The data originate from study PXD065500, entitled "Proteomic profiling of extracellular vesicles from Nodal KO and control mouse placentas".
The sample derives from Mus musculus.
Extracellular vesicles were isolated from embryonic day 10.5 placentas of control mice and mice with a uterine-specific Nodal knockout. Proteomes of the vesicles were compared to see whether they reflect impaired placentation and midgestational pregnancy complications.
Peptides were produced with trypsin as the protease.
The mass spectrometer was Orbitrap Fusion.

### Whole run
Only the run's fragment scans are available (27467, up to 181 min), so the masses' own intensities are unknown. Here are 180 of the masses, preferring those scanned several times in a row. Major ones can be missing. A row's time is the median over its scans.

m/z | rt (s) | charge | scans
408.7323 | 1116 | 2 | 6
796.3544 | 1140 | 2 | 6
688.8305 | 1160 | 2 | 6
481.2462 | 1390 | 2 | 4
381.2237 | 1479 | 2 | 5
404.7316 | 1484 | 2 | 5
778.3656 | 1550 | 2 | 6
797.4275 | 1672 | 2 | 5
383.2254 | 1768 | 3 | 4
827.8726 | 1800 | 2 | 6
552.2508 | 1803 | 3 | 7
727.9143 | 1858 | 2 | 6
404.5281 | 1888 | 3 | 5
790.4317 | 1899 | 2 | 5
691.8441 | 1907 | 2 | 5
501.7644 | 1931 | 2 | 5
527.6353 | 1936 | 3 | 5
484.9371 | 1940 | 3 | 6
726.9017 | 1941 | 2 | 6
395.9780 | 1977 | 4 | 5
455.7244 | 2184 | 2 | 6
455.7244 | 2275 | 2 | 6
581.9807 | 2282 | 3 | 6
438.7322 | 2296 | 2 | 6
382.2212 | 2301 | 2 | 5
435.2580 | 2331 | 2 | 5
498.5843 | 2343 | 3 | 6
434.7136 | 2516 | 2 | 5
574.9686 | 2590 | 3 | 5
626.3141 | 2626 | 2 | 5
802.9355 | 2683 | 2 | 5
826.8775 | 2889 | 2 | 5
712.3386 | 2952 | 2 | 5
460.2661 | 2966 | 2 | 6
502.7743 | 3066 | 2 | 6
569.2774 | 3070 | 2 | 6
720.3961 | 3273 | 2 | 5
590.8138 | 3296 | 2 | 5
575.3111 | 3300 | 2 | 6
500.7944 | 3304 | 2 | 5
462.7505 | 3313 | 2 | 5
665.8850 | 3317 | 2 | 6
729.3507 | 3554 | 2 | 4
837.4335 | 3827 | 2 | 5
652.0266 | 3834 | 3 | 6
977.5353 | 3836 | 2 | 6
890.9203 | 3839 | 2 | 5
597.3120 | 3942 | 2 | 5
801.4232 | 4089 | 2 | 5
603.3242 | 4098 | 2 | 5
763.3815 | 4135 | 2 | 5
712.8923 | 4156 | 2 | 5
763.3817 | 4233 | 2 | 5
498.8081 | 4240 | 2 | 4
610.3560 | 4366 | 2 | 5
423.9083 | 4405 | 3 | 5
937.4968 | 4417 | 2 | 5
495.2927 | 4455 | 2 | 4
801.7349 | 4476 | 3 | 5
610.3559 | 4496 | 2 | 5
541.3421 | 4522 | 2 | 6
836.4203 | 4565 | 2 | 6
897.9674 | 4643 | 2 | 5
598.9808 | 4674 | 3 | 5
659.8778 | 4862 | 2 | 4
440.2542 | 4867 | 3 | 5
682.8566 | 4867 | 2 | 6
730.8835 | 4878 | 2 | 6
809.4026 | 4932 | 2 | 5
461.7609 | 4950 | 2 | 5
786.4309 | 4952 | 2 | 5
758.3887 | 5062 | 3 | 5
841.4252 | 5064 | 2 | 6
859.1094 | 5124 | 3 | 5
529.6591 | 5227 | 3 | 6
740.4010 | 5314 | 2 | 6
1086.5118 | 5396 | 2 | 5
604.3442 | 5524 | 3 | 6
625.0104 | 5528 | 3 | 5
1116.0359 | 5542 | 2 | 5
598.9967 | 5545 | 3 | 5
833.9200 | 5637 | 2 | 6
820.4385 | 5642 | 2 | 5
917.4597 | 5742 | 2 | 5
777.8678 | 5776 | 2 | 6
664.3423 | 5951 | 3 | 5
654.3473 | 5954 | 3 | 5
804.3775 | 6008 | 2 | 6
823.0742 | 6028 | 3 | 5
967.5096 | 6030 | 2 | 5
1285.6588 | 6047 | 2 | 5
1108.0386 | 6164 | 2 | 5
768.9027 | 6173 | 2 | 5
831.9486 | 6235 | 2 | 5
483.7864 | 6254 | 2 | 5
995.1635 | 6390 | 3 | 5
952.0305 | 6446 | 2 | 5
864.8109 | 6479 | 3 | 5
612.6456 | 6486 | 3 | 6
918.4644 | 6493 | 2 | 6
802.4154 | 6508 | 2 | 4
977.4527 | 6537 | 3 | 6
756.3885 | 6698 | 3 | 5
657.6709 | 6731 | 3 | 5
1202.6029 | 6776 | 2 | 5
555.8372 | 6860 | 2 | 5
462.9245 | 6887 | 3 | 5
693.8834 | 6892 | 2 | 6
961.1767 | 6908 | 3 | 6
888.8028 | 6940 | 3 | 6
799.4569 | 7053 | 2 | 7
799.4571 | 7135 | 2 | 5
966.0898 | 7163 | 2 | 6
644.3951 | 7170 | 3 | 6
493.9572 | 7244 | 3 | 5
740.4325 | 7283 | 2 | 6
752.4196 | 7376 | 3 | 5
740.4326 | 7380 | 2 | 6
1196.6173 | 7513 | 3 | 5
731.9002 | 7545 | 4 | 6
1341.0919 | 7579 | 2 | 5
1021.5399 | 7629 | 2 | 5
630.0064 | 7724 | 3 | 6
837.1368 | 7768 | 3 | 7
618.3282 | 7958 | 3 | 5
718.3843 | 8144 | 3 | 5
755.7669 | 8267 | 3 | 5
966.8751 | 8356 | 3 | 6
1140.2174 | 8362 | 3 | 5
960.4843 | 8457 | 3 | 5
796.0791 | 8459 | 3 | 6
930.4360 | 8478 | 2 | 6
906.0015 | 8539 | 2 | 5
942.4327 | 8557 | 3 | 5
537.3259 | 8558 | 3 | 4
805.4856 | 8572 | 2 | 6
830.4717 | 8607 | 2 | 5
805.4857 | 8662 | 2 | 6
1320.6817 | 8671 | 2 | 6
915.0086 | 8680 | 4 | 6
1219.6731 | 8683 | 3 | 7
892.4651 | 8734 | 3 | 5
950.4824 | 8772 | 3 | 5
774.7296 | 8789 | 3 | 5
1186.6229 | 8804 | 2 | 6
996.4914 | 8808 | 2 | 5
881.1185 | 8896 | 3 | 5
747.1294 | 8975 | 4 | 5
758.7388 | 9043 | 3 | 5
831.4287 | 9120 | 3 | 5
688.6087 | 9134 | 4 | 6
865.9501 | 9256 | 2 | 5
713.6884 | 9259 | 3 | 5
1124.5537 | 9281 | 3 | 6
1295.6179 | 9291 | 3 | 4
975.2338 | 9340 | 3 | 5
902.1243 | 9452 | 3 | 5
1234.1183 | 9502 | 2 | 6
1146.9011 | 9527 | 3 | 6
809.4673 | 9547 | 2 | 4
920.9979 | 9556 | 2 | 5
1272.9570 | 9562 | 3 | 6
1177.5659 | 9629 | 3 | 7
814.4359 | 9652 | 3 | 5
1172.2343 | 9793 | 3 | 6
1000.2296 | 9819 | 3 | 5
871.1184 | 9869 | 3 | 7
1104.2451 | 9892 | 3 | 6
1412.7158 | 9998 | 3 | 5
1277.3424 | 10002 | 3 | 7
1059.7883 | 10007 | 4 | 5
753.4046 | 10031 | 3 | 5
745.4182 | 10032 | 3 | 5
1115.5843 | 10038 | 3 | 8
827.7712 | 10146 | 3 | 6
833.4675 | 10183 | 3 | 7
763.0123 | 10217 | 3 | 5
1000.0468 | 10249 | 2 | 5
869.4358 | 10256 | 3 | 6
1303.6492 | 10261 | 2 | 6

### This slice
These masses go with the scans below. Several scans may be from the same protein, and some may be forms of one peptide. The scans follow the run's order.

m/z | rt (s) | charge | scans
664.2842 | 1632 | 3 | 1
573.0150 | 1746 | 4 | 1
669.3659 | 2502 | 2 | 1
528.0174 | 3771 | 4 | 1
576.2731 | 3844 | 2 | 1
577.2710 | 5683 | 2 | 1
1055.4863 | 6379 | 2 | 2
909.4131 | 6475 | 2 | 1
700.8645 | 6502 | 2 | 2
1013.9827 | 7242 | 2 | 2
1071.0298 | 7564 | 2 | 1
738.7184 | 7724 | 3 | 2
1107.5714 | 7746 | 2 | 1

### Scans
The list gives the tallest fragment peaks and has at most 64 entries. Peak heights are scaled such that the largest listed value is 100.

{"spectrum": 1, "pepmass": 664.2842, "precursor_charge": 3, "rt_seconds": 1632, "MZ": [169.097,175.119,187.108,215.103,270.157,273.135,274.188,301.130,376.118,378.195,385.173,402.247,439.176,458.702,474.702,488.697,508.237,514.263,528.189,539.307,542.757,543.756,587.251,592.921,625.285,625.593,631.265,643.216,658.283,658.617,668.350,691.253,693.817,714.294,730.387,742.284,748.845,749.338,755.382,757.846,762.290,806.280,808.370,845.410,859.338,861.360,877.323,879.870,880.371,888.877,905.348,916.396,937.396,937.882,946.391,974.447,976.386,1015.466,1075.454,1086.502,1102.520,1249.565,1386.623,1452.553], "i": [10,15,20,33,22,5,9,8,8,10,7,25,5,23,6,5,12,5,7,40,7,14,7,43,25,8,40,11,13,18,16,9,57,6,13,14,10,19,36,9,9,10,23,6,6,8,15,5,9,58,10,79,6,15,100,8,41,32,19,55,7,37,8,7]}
Assigned peaks: y1 at 175.119, y2 at 274.188, y3 at 402.247, y4 at 539.307, y4^2 at 270.157, y5 at 668.350, y6 at 755.382, y6^2 at 378.195, y7 at 916.396, y7^2 at 458.702, y8 at 1015.466, y8^2 at 508.237, y9 at 1086.502, y9^2 at 543.756, y10 at 1249.565, y10^2 at 625.285, y11 at 1386.623, y11^2 at 693.817, y12^2 at 757.846, y13^2 at 808.370, y14^2 at 888.877, y14^3 at 592.921, y15^2 at 946.391, y15^3 at 631.265, b2 at 215.103, b3 at 376.118, b6 at 742.284, b7 at 905.348, b8 at 976.386, b8^2 at 488.697, b9 at 1075.454, b12 at 1452.553, b14^2 at 859.338, y12-H2O^2 at 748.845, y12-NH3^2 at 749.338, y14-H2O^2 at 879.870, y14-NH3^2 at 880.371, y15-NH3^2 at 937.882, a2 at 187.108, a6 at 714.294, parent-H2O^3 at 658.283, parent-NH3^3 at 658.617, int. HY-CO at 273.135, int. HY at 301.130, int. C[+58.0055]TQH at 528.189
What it could be: {"VDC[+58.0055]TQHYAVC[+58.0055]SEHQVR": "probable"}
Source protein: Thioredoxin domain-containing protein 5 (Txndc5, Q91W90)
Further peaks fit a co-eluting peptide: ILQEDPTNTAAR/2 at m/z 664.84, with y7 at 730.387, y8 at 845.410, y9 at 974.447, y10 at 1102.520

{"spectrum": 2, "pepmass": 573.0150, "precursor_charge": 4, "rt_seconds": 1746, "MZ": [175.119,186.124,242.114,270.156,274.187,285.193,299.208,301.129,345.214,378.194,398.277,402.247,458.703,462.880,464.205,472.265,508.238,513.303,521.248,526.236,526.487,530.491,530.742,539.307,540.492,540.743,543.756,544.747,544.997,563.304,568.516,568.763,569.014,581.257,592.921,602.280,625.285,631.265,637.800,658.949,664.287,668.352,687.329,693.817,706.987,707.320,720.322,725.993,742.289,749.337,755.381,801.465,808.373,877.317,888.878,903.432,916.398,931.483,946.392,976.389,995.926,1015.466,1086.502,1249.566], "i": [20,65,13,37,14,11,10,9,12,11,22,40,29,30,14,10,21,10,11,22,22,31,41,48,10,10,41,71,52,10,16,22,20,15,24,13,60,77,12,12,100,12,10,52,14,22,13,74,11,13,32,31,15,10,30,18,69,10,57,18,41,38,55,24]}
Compared with scan 1, this peptide measures about 298.20 Da heavier. The peaks in common include scan 1's y10, y10^2, y11^2, y13^2, y14^2, y14^3, y15^2 and y15^3. Moved by the same mass, divided by the ion's charge: scan 1's b2 to 513.303 (b5 here), b8^2 to 637.800 (b11^2 here).
Assigned peaks: y1 at 175.119, y2 at 274.187, y3 at 402.247, y4 at 539.307, y4^2 at 270.156, y5 at 668.352, y6 at 755.381, y6^2 at 378.194, y7 at 916.398, y7^2 at 458.703, y8 at 1015.466, y8^2 at 508.238, y9 at 1086.502, y9^2 at 543.756, y10 at 1249.566, y10^2 at 625.285, y11^2 at 693.817, y11^3 at 462.880, y13^2 at 808.373, y14^2 at 888.878, y14^3 at 592.921, y15^2 at 946.392, y15^3 at 631.265, y16^2 at 995.926, y16^3 at 664.287, y17^3 at 706.987, y17^4 at 530.491, y18^3 at 725.993, y18^4 at 544.747, b3 at 299.208, b4 at 398.277, b5 at 513.303, b8 at 903.432, b10^2 at 602.280, b11^2 at 637.800, b12^2 at 687.329, y12-NH3^2 at 749.337, parent-H2O^4 at 568.516, parent-NH3^4 at 568.763, int. GK at 186.124, int. GKV at 285.193, int. HY at 301.129, y17^4+i at 530.742, y18^4+i at 544.997, parent-NH3^4+i at 569.014, y17^3+i at 707.320
What it could be: {"IGKVDC[+58.0055]TQHYAVC[+58.0055]SEHQVR": "probable"}
Source protein: Thioredoxin domain-containing protein 5 (Txndc5, Q91W90)

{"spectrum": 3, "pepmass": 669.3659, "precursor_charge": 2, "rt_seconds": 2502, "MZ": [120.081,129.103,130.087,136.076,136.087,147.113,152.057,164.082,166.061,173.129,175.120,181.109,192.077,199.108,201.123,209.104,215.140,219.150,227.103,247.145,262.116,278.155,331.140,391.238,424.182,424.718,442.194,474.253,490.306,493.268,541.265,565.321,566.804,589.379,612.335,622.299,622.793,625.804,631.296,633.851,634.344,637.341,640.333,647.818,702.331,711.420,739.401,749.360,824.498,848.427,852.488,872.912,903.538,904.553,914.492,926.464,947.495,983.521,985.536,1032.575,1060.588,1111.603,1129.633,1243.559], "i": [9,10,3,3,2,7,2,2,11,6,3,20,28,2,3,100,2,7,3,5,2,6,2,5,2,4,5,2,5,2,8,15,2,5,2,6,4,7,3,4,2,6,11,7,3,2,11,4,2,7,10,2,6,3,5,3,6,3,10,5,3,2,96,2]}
Assigned peaks: y1 at 147.113, y2 at 278.155, y3 at 391.238, y4 at 490.306, y5 at 589.379, y8 at 903.538, y9 at 1032.575, y10 at 1129.633, y10^2 at 565.321, y11^2 at 633.851, b2 at 209.104, b7 at 749.360, b8 at 848.427, b8^2 at 424.718, b9 at 947.495, b9^2 at 474.253, b10 at 1060.588, y1-H2O at 129.103, y1-NH3 at 130.087, a2 at 181.109, int. PE-CO at 199.108, int. PE at 227.103, int. PESQ at 442.194, int. PESQV at 541.265, int. PESQVV at 640.333, y11^2+i at 634.344, y8+i at 904.553
What it could be: {"AHPESQVVVLMK": "confident"}
Source protein: Lactosylceramide 4-alpha-galactosyltransferase (A4galt, Q67BJ4)

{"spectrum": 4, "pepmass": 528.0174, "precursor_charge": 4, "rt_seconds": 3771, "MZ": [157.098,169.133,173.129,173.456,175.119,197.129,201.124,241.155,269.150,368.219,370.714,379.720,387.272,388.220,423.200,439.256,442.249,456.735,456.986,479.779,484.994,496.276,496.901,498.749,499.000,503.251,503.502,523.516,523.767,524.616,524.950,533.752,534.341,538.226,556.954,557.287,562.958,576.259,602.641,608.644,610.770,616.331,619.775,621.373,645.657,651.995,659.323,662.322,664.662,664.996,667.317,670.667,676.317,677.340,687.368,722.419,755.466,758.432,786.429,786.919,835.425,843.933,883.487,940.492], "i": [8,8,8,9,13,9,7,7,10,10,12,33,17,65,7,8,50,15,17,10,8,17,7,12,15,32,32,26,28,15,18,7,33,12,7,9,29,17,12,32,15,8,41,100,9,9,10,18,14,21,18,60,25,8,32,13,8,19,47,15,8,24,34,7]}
Assigned peaks: y1 at 175.119, y3 at 387.272, y4 at 534.341, y5 at 621.373, y6 at 758.432, y6^2 at 379.720, y8^2 at 479.779, y14^3 at 524.616, y15^2 at 843.933, y15^3 at 562.958, y16^3 at 608.644, y16^4 at 456.735, y18^3 at 670.667, y18^4 at 503.251, b2 at 157.098, b4 at 423.200, b5 at 538.226, b11^2 at 576.259, b12^2 at 619.775, b13^2 at 676.317, b14^3 at 496.901, b18^3 at 645.657, y6-H2O^2 at 370.714, y15-NH3^2 at 835.425, b12-H2O^2 at 610.770, b13-H2O^2 at 667.317, parent-H2O^4 at 523.516, parent-NH3^4 at 523.767, int. SL-CO at 173.129, int. SL at 201.124, int. GRDL at 442.249, y16^4+i at 456.986, y18^4+i at 503.502, y14^3+i at 524.950
What it could be: {"VGEHN(deam)GGRDLDSLHSFVLR": "probable"}
Source protein: Thioredoxin domain-containing protein 5 (Txndc5, Q91W90)

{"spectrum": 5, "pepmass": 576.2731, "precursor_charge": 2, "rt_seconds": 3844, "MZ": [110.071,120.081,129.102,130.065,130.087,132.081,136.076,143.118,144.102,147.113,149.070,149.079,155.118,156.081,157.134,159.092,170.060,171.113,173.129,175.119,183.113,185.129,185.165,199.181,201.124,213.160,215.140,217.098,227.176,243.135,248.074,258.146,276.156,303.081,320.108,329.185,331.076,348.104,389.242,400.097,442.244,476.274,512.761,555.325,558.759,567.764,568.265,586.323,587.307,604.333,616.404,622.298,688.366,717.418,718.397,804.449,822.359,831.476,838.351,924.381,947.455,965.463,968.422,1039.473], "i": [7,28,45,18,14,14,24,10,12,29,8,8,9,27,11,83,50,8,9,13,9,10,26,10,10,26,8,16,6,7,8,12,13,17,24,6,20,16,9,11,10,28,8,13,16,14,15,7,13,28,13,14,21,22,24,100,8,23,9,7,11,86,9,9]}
Assigned peaks: y1 at 147.113, y2 at 276.156, y3 at 389.242, y4 at 476.274, y5 at 604.333, y6 at 717.418, y7 at 804.449, y8 at 965.463, b2 at 348.104, y1-H2O at 129.102, y1-NH3 at 130.087, y2-H2O at 258.146, y5-H2O at 586.323, y5-NH3 at 587.307, y8-H2O at 947.455, a2 at 320.108, parent-NH3^2 at 567.764, int. SI-CO at 173.129, int. SI-H2O at 183.113, int. SI at 201.124, int. LE-CO at 215.140, int. LE at 243.135, int. SIQ at 329.185, imm. W at 159.092, parent-NH3^2+i at 568.265
What it could be: {"WC[+58.0055]SIQSLEK": "probable"}
Source protein: Lactosylceramide 4-alpha-galactosyltransferase (A4galt, Q67BJ4)

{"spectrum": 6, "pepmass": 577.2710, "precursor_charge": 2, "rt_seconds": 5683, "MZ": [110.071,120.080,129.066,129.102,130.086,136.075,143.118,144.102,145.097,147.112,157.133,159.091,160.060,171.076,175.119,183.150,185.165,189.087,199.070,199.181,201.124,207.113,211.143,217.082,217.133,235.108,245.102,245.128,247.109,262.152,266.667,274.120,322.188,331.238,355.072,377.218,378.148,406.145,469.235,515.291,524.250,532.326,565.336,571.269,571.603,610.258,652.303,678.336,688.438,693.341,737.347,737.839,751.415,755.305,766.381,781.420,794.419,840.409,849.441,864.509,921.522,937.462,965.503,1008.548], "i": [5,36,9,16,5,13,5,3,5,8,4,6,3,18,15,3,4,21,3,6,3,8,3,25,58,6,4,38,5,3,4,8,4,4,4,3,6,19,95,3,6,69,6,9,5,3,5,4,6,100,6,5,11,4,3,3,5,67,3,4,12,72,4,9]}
Assigned peaks: y1 at 175.119, y2 at 322.188, y4 at 532.326, y4^2 at 266.667, y5 at 693.341, y6 at 840.409, y7 at 937.462, y7^2 at 469.235, b2 at 217.082, b2-H2O at 199.070, a2 at 189.087, int. PI-CO at 183.150, int. PI at 211.143, int. PF-CO at 217.133, int. PF at 245.128, int. PFC[+58.0055] at 406.145, imm. F at 120.080
What it could be: {"TDPFC[+58.0055]PIFR": "probable"}
Source protein: P2X purinoceptor 4 (P2rx4, Q9JJX6)

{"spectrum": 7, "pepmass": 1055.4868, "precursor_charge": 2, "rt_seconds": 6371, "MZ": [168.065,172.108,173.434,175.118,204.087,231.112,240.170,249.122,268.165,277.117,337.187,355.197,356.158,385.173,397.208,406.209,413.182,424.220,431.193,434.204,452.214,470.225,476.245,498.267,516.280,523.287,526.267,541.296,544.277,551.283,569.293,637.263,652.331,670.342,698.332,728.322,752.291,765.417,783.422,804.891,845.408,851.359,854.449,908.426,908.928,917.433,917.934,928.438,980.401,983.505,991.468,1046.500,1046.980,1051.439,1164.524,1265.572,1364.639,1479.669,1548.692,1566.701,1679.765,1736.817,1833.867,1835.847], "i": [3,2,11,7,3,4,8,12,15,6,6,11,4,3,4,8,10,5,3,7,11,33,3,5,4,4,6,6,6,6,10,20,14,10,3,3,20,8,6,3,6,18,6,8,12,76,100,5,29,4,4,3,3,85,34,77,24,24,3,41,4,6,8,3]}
Assigned peaks: y1 at 175.118, y4 at 476.245, y5 at 637.263, y6 at 752.291, y7 at 851.359, y8 at 980.401, y9 at 1051.439, y10 at 1164.524, y11 at 1265.572, y12 at 1364.639, y13 at 1479.669, y14 at 1566.701, y16 at 1736.817, y17 at 1833.867, y17^2 at 917.433, b2 at 277.117, b4 at 431.193, b5 at 544.277, b8 at 845.408, y14-H2O at 1548.692, y17-H2O^2 at 908.426, y17-NH3^2 at 908.928, b3-H2O at 356.158, b4-H2O at 413.182, b5-H2O at 526.267, b7-H2O at 728.322, b9-H2O at 928.438, a2 at 249.122, a5 at 516.280, parent-NH3^2 at 1046.980, int. PGL at 268.165, int. PGLS at 355.197, int. PGLSD at 470.225, int. PGLSDV at 569.293, y17^2+i at 917.934
What it could be: {"EFPGLSDVTIAEVDC[+58.0055]TAER": "probable"}
Source protein: Thioredoxin domain-containing protein 5 (Txndc5, Q91W90)

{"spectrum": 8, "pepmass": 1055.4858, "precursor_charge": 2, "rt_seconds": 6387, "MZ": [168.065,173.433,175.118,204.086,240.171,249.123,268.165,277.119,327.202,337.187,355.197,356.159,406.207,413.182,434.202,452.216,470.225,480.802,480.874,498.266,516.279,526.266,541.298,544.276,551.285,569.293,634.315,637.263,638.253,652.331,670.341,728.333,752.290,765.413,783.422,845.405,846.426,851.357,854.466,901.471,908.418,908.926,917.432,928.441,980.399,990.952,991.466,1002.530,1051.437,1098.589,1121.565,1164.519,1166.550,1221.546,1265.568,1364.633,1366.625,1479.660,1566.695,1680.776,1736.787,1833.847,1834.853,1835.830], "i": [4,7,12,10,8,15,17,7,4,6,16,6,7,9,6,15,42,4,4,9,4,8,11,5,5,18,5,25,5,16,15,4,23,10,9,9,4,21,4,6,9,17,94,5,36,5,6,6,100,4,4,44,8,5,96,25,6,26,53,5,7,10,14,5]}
The same precursor as scan 7 and at about the same time. Recurring here: scan 7's y10, y11, y12, y13, y14, y16, y17 and y17^2.
Assigned peaks: y1 at 175.118, y5 at 637.263, y6 at 752.290, y7 at 851.357, y8 at 980.399, y9 at 1051.437, y10 at 1164.519, y11 at 1265.568, y12 at 1364.633, y13 at 1479.660, y14 at 1566.695, y16 at 1736.787, y17 at 1833.847, y17^2 at 917.432, b2 at 277.119, b5 at 544.276, b8 at 845.405, y17-H2O^2 at 908.418, y17-NH3^2 at 908.926, b3-H2O at 356.159, b4-H2O at 413.182, b5-H2O at 526.266, b7-H2O at 728.333, b9-H2O at 928.441, a2 at 249.123, a5 at 516.279, int. PGL at 268.165, int. PGLS at 355.197, int. PGLSD at 470.225, int. PGLSDV at 569.293, y17+i at 1834.853, y17+2i at 1835.830
What it could be: {"EFPGLSDVTIAEVDC[+58.0055]TAER": "probable"}
Source protein: Thioredoxin domain-containing protein 5 (Txndc5, Q91W90)

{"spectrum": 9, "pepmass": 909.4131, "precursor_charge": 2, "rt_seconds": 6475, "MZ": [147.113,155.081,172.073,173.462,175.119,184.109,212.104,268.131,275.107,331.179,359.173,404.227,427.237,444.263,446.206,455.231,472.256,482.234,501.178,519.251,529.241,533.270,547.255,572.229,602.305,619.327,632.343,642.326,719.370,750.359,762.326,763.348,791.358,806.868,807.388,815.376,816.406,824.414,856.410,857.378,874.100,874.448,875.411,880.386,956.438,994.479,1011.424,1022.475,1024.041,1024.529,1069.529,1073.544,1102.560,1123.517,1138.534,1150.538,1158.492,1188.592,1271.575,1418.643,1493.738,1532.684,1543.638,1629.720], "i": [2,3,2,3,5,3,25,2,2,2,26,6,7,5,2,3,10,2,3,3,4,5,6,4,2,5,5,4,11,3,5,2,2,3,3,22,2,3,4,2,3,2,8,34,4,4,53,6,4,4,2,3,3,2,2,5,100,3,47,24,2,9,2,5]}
Assigned peaks: y1 at 175.119, y4 at 404.227, y5 at 533.270, y6 at 632.343, y7 at 719.370, y8 at 880.386, y9 at 1011.424, y10 at 1158.492, y11 at 1271.575, y12 at 1418.643, y13 at 1532.684, y14 at 1629.720, y14^2 at 815.376, b5 at 547.255, y14-NH3^2 at 806.868, b3-H2O at 268.131, b5-H2O at 529.241, b6-H2O at 642.326, a5 at 519.251, int. PN-CO at 184.109, int. PN at 212.104, int. PNF at 359.173, int. SPNF at 446.206, int. PNFL at 472.256, int. PNFLF at 619.327, int. PNFLFM at 750.359
What it could be: {"TSPNFLFMC[+58.0055]SVESAAR": "probable"}
Source protein: Lactosylceramide 4-alpha-galactosyltransferase (A4galt, Q67BJ4)

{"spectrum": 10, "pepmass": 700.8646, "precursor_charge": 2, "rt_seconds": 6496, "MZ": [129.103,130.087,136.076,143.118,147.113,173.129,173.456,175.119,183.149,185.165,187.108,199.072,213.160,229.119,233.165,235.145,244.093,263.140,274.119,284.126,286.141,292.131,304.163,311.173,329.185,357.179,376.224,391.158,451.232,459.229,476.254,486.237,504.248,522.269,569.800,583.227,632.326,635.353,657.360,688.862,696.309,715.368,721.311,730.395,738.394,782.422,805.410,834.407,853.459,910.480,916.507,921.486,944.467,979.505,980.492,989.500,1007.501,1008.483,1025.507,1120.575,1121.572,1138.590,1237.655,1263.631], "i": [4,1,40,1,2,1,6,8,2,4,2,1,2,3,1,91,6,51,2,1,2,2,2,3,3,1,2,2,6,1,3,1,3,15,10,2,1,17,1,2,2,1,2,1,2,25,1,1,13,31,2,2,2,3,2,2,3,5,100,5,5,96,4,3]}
Assigned peaks: nothing assigned
What it could be: not identified

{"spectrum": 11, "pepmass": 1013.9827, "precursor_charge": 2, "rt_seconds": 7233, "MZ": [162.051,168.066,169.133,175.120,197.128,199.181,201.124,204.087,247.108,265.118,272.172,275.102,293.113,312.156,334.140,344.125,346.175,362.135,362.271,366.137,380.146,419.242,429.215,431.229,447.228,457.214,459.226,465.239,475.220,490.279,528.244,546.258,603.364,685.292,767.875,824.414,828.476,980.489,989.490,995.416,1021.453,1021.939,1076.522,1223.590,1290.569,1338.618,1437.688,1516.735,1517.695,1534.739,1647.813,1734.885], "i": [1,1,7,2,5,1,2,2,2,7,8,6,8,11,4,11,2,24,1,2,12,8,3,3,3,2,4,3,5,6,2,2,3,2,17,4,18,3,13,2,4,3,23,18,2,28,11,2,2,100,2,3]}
Assigned peaks: y1 at 175.120, y2 at 272.172, y3 at 419.242, y4 at 490.279, y5 at 603.364, y7 at 828.476, y8 at 989.490, y9 at 1076.522, y10 at 1223.590, y11 at 1338.618, y12 at 1437.688, y13 at 1534.739, y13^2 at 767.875, y14 at 1647.813, y14^2 at 824.414, b2 at 293.113, b3 at 380.146, y13-H2O at 1516.735, b2-H2O at 275.102, b3-H2O at 362.135, b4-H2O at 475.220, a2 at 265.118, int. PV-CO at 169.133, int. PV at 197.128, int. SL at 201.124, int. PVD at 312.156, int. PVDF at 459.226, int. PVDFS at 546.258
What it could be: {"EYSLPVDFSC[+58.0055]PQLAFPR": "probable"}
Source protein: Lactosylceramide 4-alpha-galactosyltransferase (A4galt, Q67BJ4)

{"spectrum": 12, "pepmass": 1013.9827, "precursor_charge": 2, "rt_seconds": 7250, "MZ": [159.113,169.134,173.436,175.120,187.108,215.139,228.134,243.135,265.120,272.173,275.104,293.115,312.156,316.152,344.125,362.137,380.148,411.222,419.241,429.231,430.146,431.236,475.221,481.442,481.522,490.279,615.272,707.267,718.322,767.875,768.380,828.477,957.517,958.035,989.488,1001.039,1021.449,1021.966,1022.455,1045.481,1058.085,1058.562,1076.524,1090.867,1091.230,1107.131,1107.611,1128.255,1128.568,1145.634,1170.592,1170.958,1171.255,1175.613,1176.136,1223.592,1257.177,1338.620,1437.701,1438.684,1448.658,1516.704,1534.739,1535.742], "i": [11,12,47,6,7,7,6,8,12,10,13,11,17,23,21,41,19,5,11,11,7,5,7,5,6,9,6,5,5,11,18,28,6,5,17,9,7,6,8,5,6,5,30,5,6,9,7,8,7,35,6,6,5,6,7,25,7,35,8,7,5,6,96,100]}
The same precursor as scan 11 and at about the same time. Shared peaks include scan 11's y7, y8, y9, y10, y11, y12, y13 and y13^2.
Assigned peaks: y1 at 175.120, y2 at 272.173, y3 at 419.241, y4 at 490.279, y7 at 828.477, y8 at 989.488, y9 at 1076.524, y10 at 1223.592, y11 at 1338.620, y12 at 1437.701, y13 at 1534.739, y13^2 at 767.875, b2 at 293.115, b3 at 380.148, b2-H2O at 275.104, b3-H2O at 362.137, b4-H2O at 475.221, a2 at 265.120, int. PVD at 312.156, int. PVDFSC[+58.0055] at 707.267, y13^2+i at 768.380, y12+i at 1438.684, y13+i at 1535.742
What it could be: {"EYSLPVDFSC[+58.0055]PQLAFPR": "probable"}
Source protein: Lactosylceramide 4-alpha-galactosyltransferase (A4galt, Q67BJ4)

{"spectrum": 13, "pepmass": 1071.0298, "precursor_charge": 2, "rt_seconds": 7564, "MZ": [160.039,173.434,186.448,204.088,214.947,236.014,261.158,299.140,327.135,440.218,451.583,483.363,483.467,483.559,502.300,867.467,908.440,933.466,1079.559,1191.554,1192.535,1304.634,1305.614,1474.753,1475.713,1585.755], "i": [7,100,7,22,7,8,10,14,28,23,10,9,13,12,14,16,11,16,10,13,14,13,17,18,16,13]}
Assigned peaks: y2 at 261.158, y4 at 502.300, y8 at 933.466, y10 at 1191.554, y11 at 1304.634, y13 at 1474.753, b2 at 327.135, b3 at 440.218, b9 at 1079.559, y14-NH3 at 1585.755, a2 at 299.140
What it could be: {"YYLVQGLLEEC[+58.0055]QAALQNK": "probable"}
Source protein: BTB/POZ domain-containing adapter for CUL3-mediated RhoA degradation protein 3 (Kctd10, Q922M3)

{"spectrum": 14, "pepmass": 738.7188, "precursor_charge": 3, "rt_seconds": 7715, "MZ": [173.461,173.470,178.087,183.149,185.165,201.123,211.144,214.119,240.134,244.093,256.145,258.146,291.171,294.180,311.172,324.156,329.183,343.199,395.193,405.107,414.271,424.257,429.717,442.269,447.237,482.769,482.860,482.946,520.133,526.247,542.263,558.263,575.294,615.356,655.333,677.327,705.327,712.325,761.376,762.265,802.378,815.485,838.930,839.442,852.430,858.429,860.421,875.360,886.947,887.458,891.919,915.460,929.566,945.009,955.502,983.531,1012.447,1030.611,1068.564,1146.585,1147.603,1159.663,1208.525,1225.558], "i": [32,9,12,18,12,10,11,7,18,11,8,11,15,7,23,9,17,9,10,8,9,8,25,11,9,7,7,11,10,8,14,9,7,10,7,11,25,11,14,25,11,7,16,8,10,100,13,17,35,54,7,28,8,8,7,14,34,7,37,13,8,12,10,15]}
Assigned peaks: y3 at 447.237, y4 at 575.294, y5 at 761.376, y6 at 858.429, y6^2 at 429.717, y8 at 1068.564, y14^2 at 886.947, b3 at 258.146, b4 at 329.183, b5 at 442.269, b10 at 983.531, b11 at 1146.585, y4-NH3 at 558.263, b3-H2O at 240.134, b4-H2O at 311.172, b5-H2O at 424.257, a5 at 414.271, int. PPE at 324.156, int. PPEA at 395.193, int. PWQN at 526.247, int. PPEAF at 542.263, int. PPEAFY at 705.327, int. PWQNW at 712.325, y14^2+i at 887.458, b11+i at 1147.603
What it could be: {"GVTALPPEAFYPIPWQNWK": "confident"}
Source protein: Lactosylceramide 4-alpha-galactosyltransferase (A4galt, Q67BJ4)

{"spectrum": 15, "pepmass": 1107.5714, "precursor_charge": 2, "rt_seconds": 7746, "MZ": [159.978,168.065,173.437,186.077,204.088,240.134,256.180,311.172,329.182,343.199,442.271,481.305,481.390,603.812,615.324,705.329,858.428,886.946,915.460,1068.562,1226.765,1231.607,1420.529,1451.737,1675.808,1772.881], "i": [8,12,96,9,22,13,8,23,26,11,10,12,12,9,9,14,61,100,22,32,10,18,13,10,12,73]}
The same neutral mass as scan 14, at another charge. The peaks in common include that scan's b4, b5, y6, y8 and y14^2.
Assigned peaks: y6 at 858.428, y8 at 1068.562, y14 at 1772.881, y14^2 at 886.946, b4 at 329.182, b5 at 442.271, b3-H2O at 240.134, b4-H2O at 311.172, int. PPEAFY at 705.329
What it could be: {"GVTALPPEAFYPIPWQNWK": "probable"}
Source protein: Lactosylceramide 4-alpha-galactosyltransferase (A4galt, Q67BJ4)

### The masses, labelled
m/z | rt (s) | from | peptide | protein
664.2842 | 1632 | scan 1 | VDC[+58.0055]TQHYAVC[+58.0055]SEHQVR | Txndc5
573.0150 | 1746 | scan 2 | IGKVDC[+58.0055]TQHYAVC[+58.0055]SEHQVR | Txndc5
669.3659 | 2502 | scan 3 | AHPESQVVVLMK | A4galt
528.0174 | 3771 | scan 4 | VGEHN(deam)GGRDLDSLHSFVLR | Txndc5
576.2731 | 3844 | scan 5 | WC[+58.0055]SIQSLEK | A4galt
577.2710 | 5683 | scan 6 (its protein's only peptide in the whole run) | TDPFC[+58.0055]PIFR | P2rx4 (rests on one peptide)
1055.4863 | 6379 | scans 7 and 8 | EFPGLSDVTIAEVDC[+58.0055]TAER | Txndc5
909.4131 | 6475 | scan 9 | TSPNFLFMC[+58.0055]SVESAAR | A4galt
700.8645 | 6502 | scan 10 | unassigned | -
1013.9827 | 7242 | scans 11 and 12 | EYSLPVDFSC[+58.0055]PQLAFPR | A4galt
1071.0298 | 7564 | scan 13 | YYLVQGLLEEC[+58.0055]QAALQNK | Kctd10
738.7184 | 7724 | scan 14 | GVTALPPEAFYPIPWQNWK | A4galt
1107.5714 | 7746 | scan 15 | GVTALPPEAFYPIPWQNWK | A4galt

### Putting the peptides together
- Scans 1, 2, 4, 7 and 8: 4 peptides of Thioredoxin domain-containing protein 5 (Txndc5, Q91W90). These scans cover residues 228-246, 352-370 and 393-411 of its 417 residues.
- Scans 3, 5, 9, 11, 12, 14 and 15: 5 peptides of Lactosylceramide 4-alpha-galactosyltransferase (A4galt, Q67BJ4). These scans cover residues 62-78, 94-121, 267-275 and 281-299 of its 359 residues.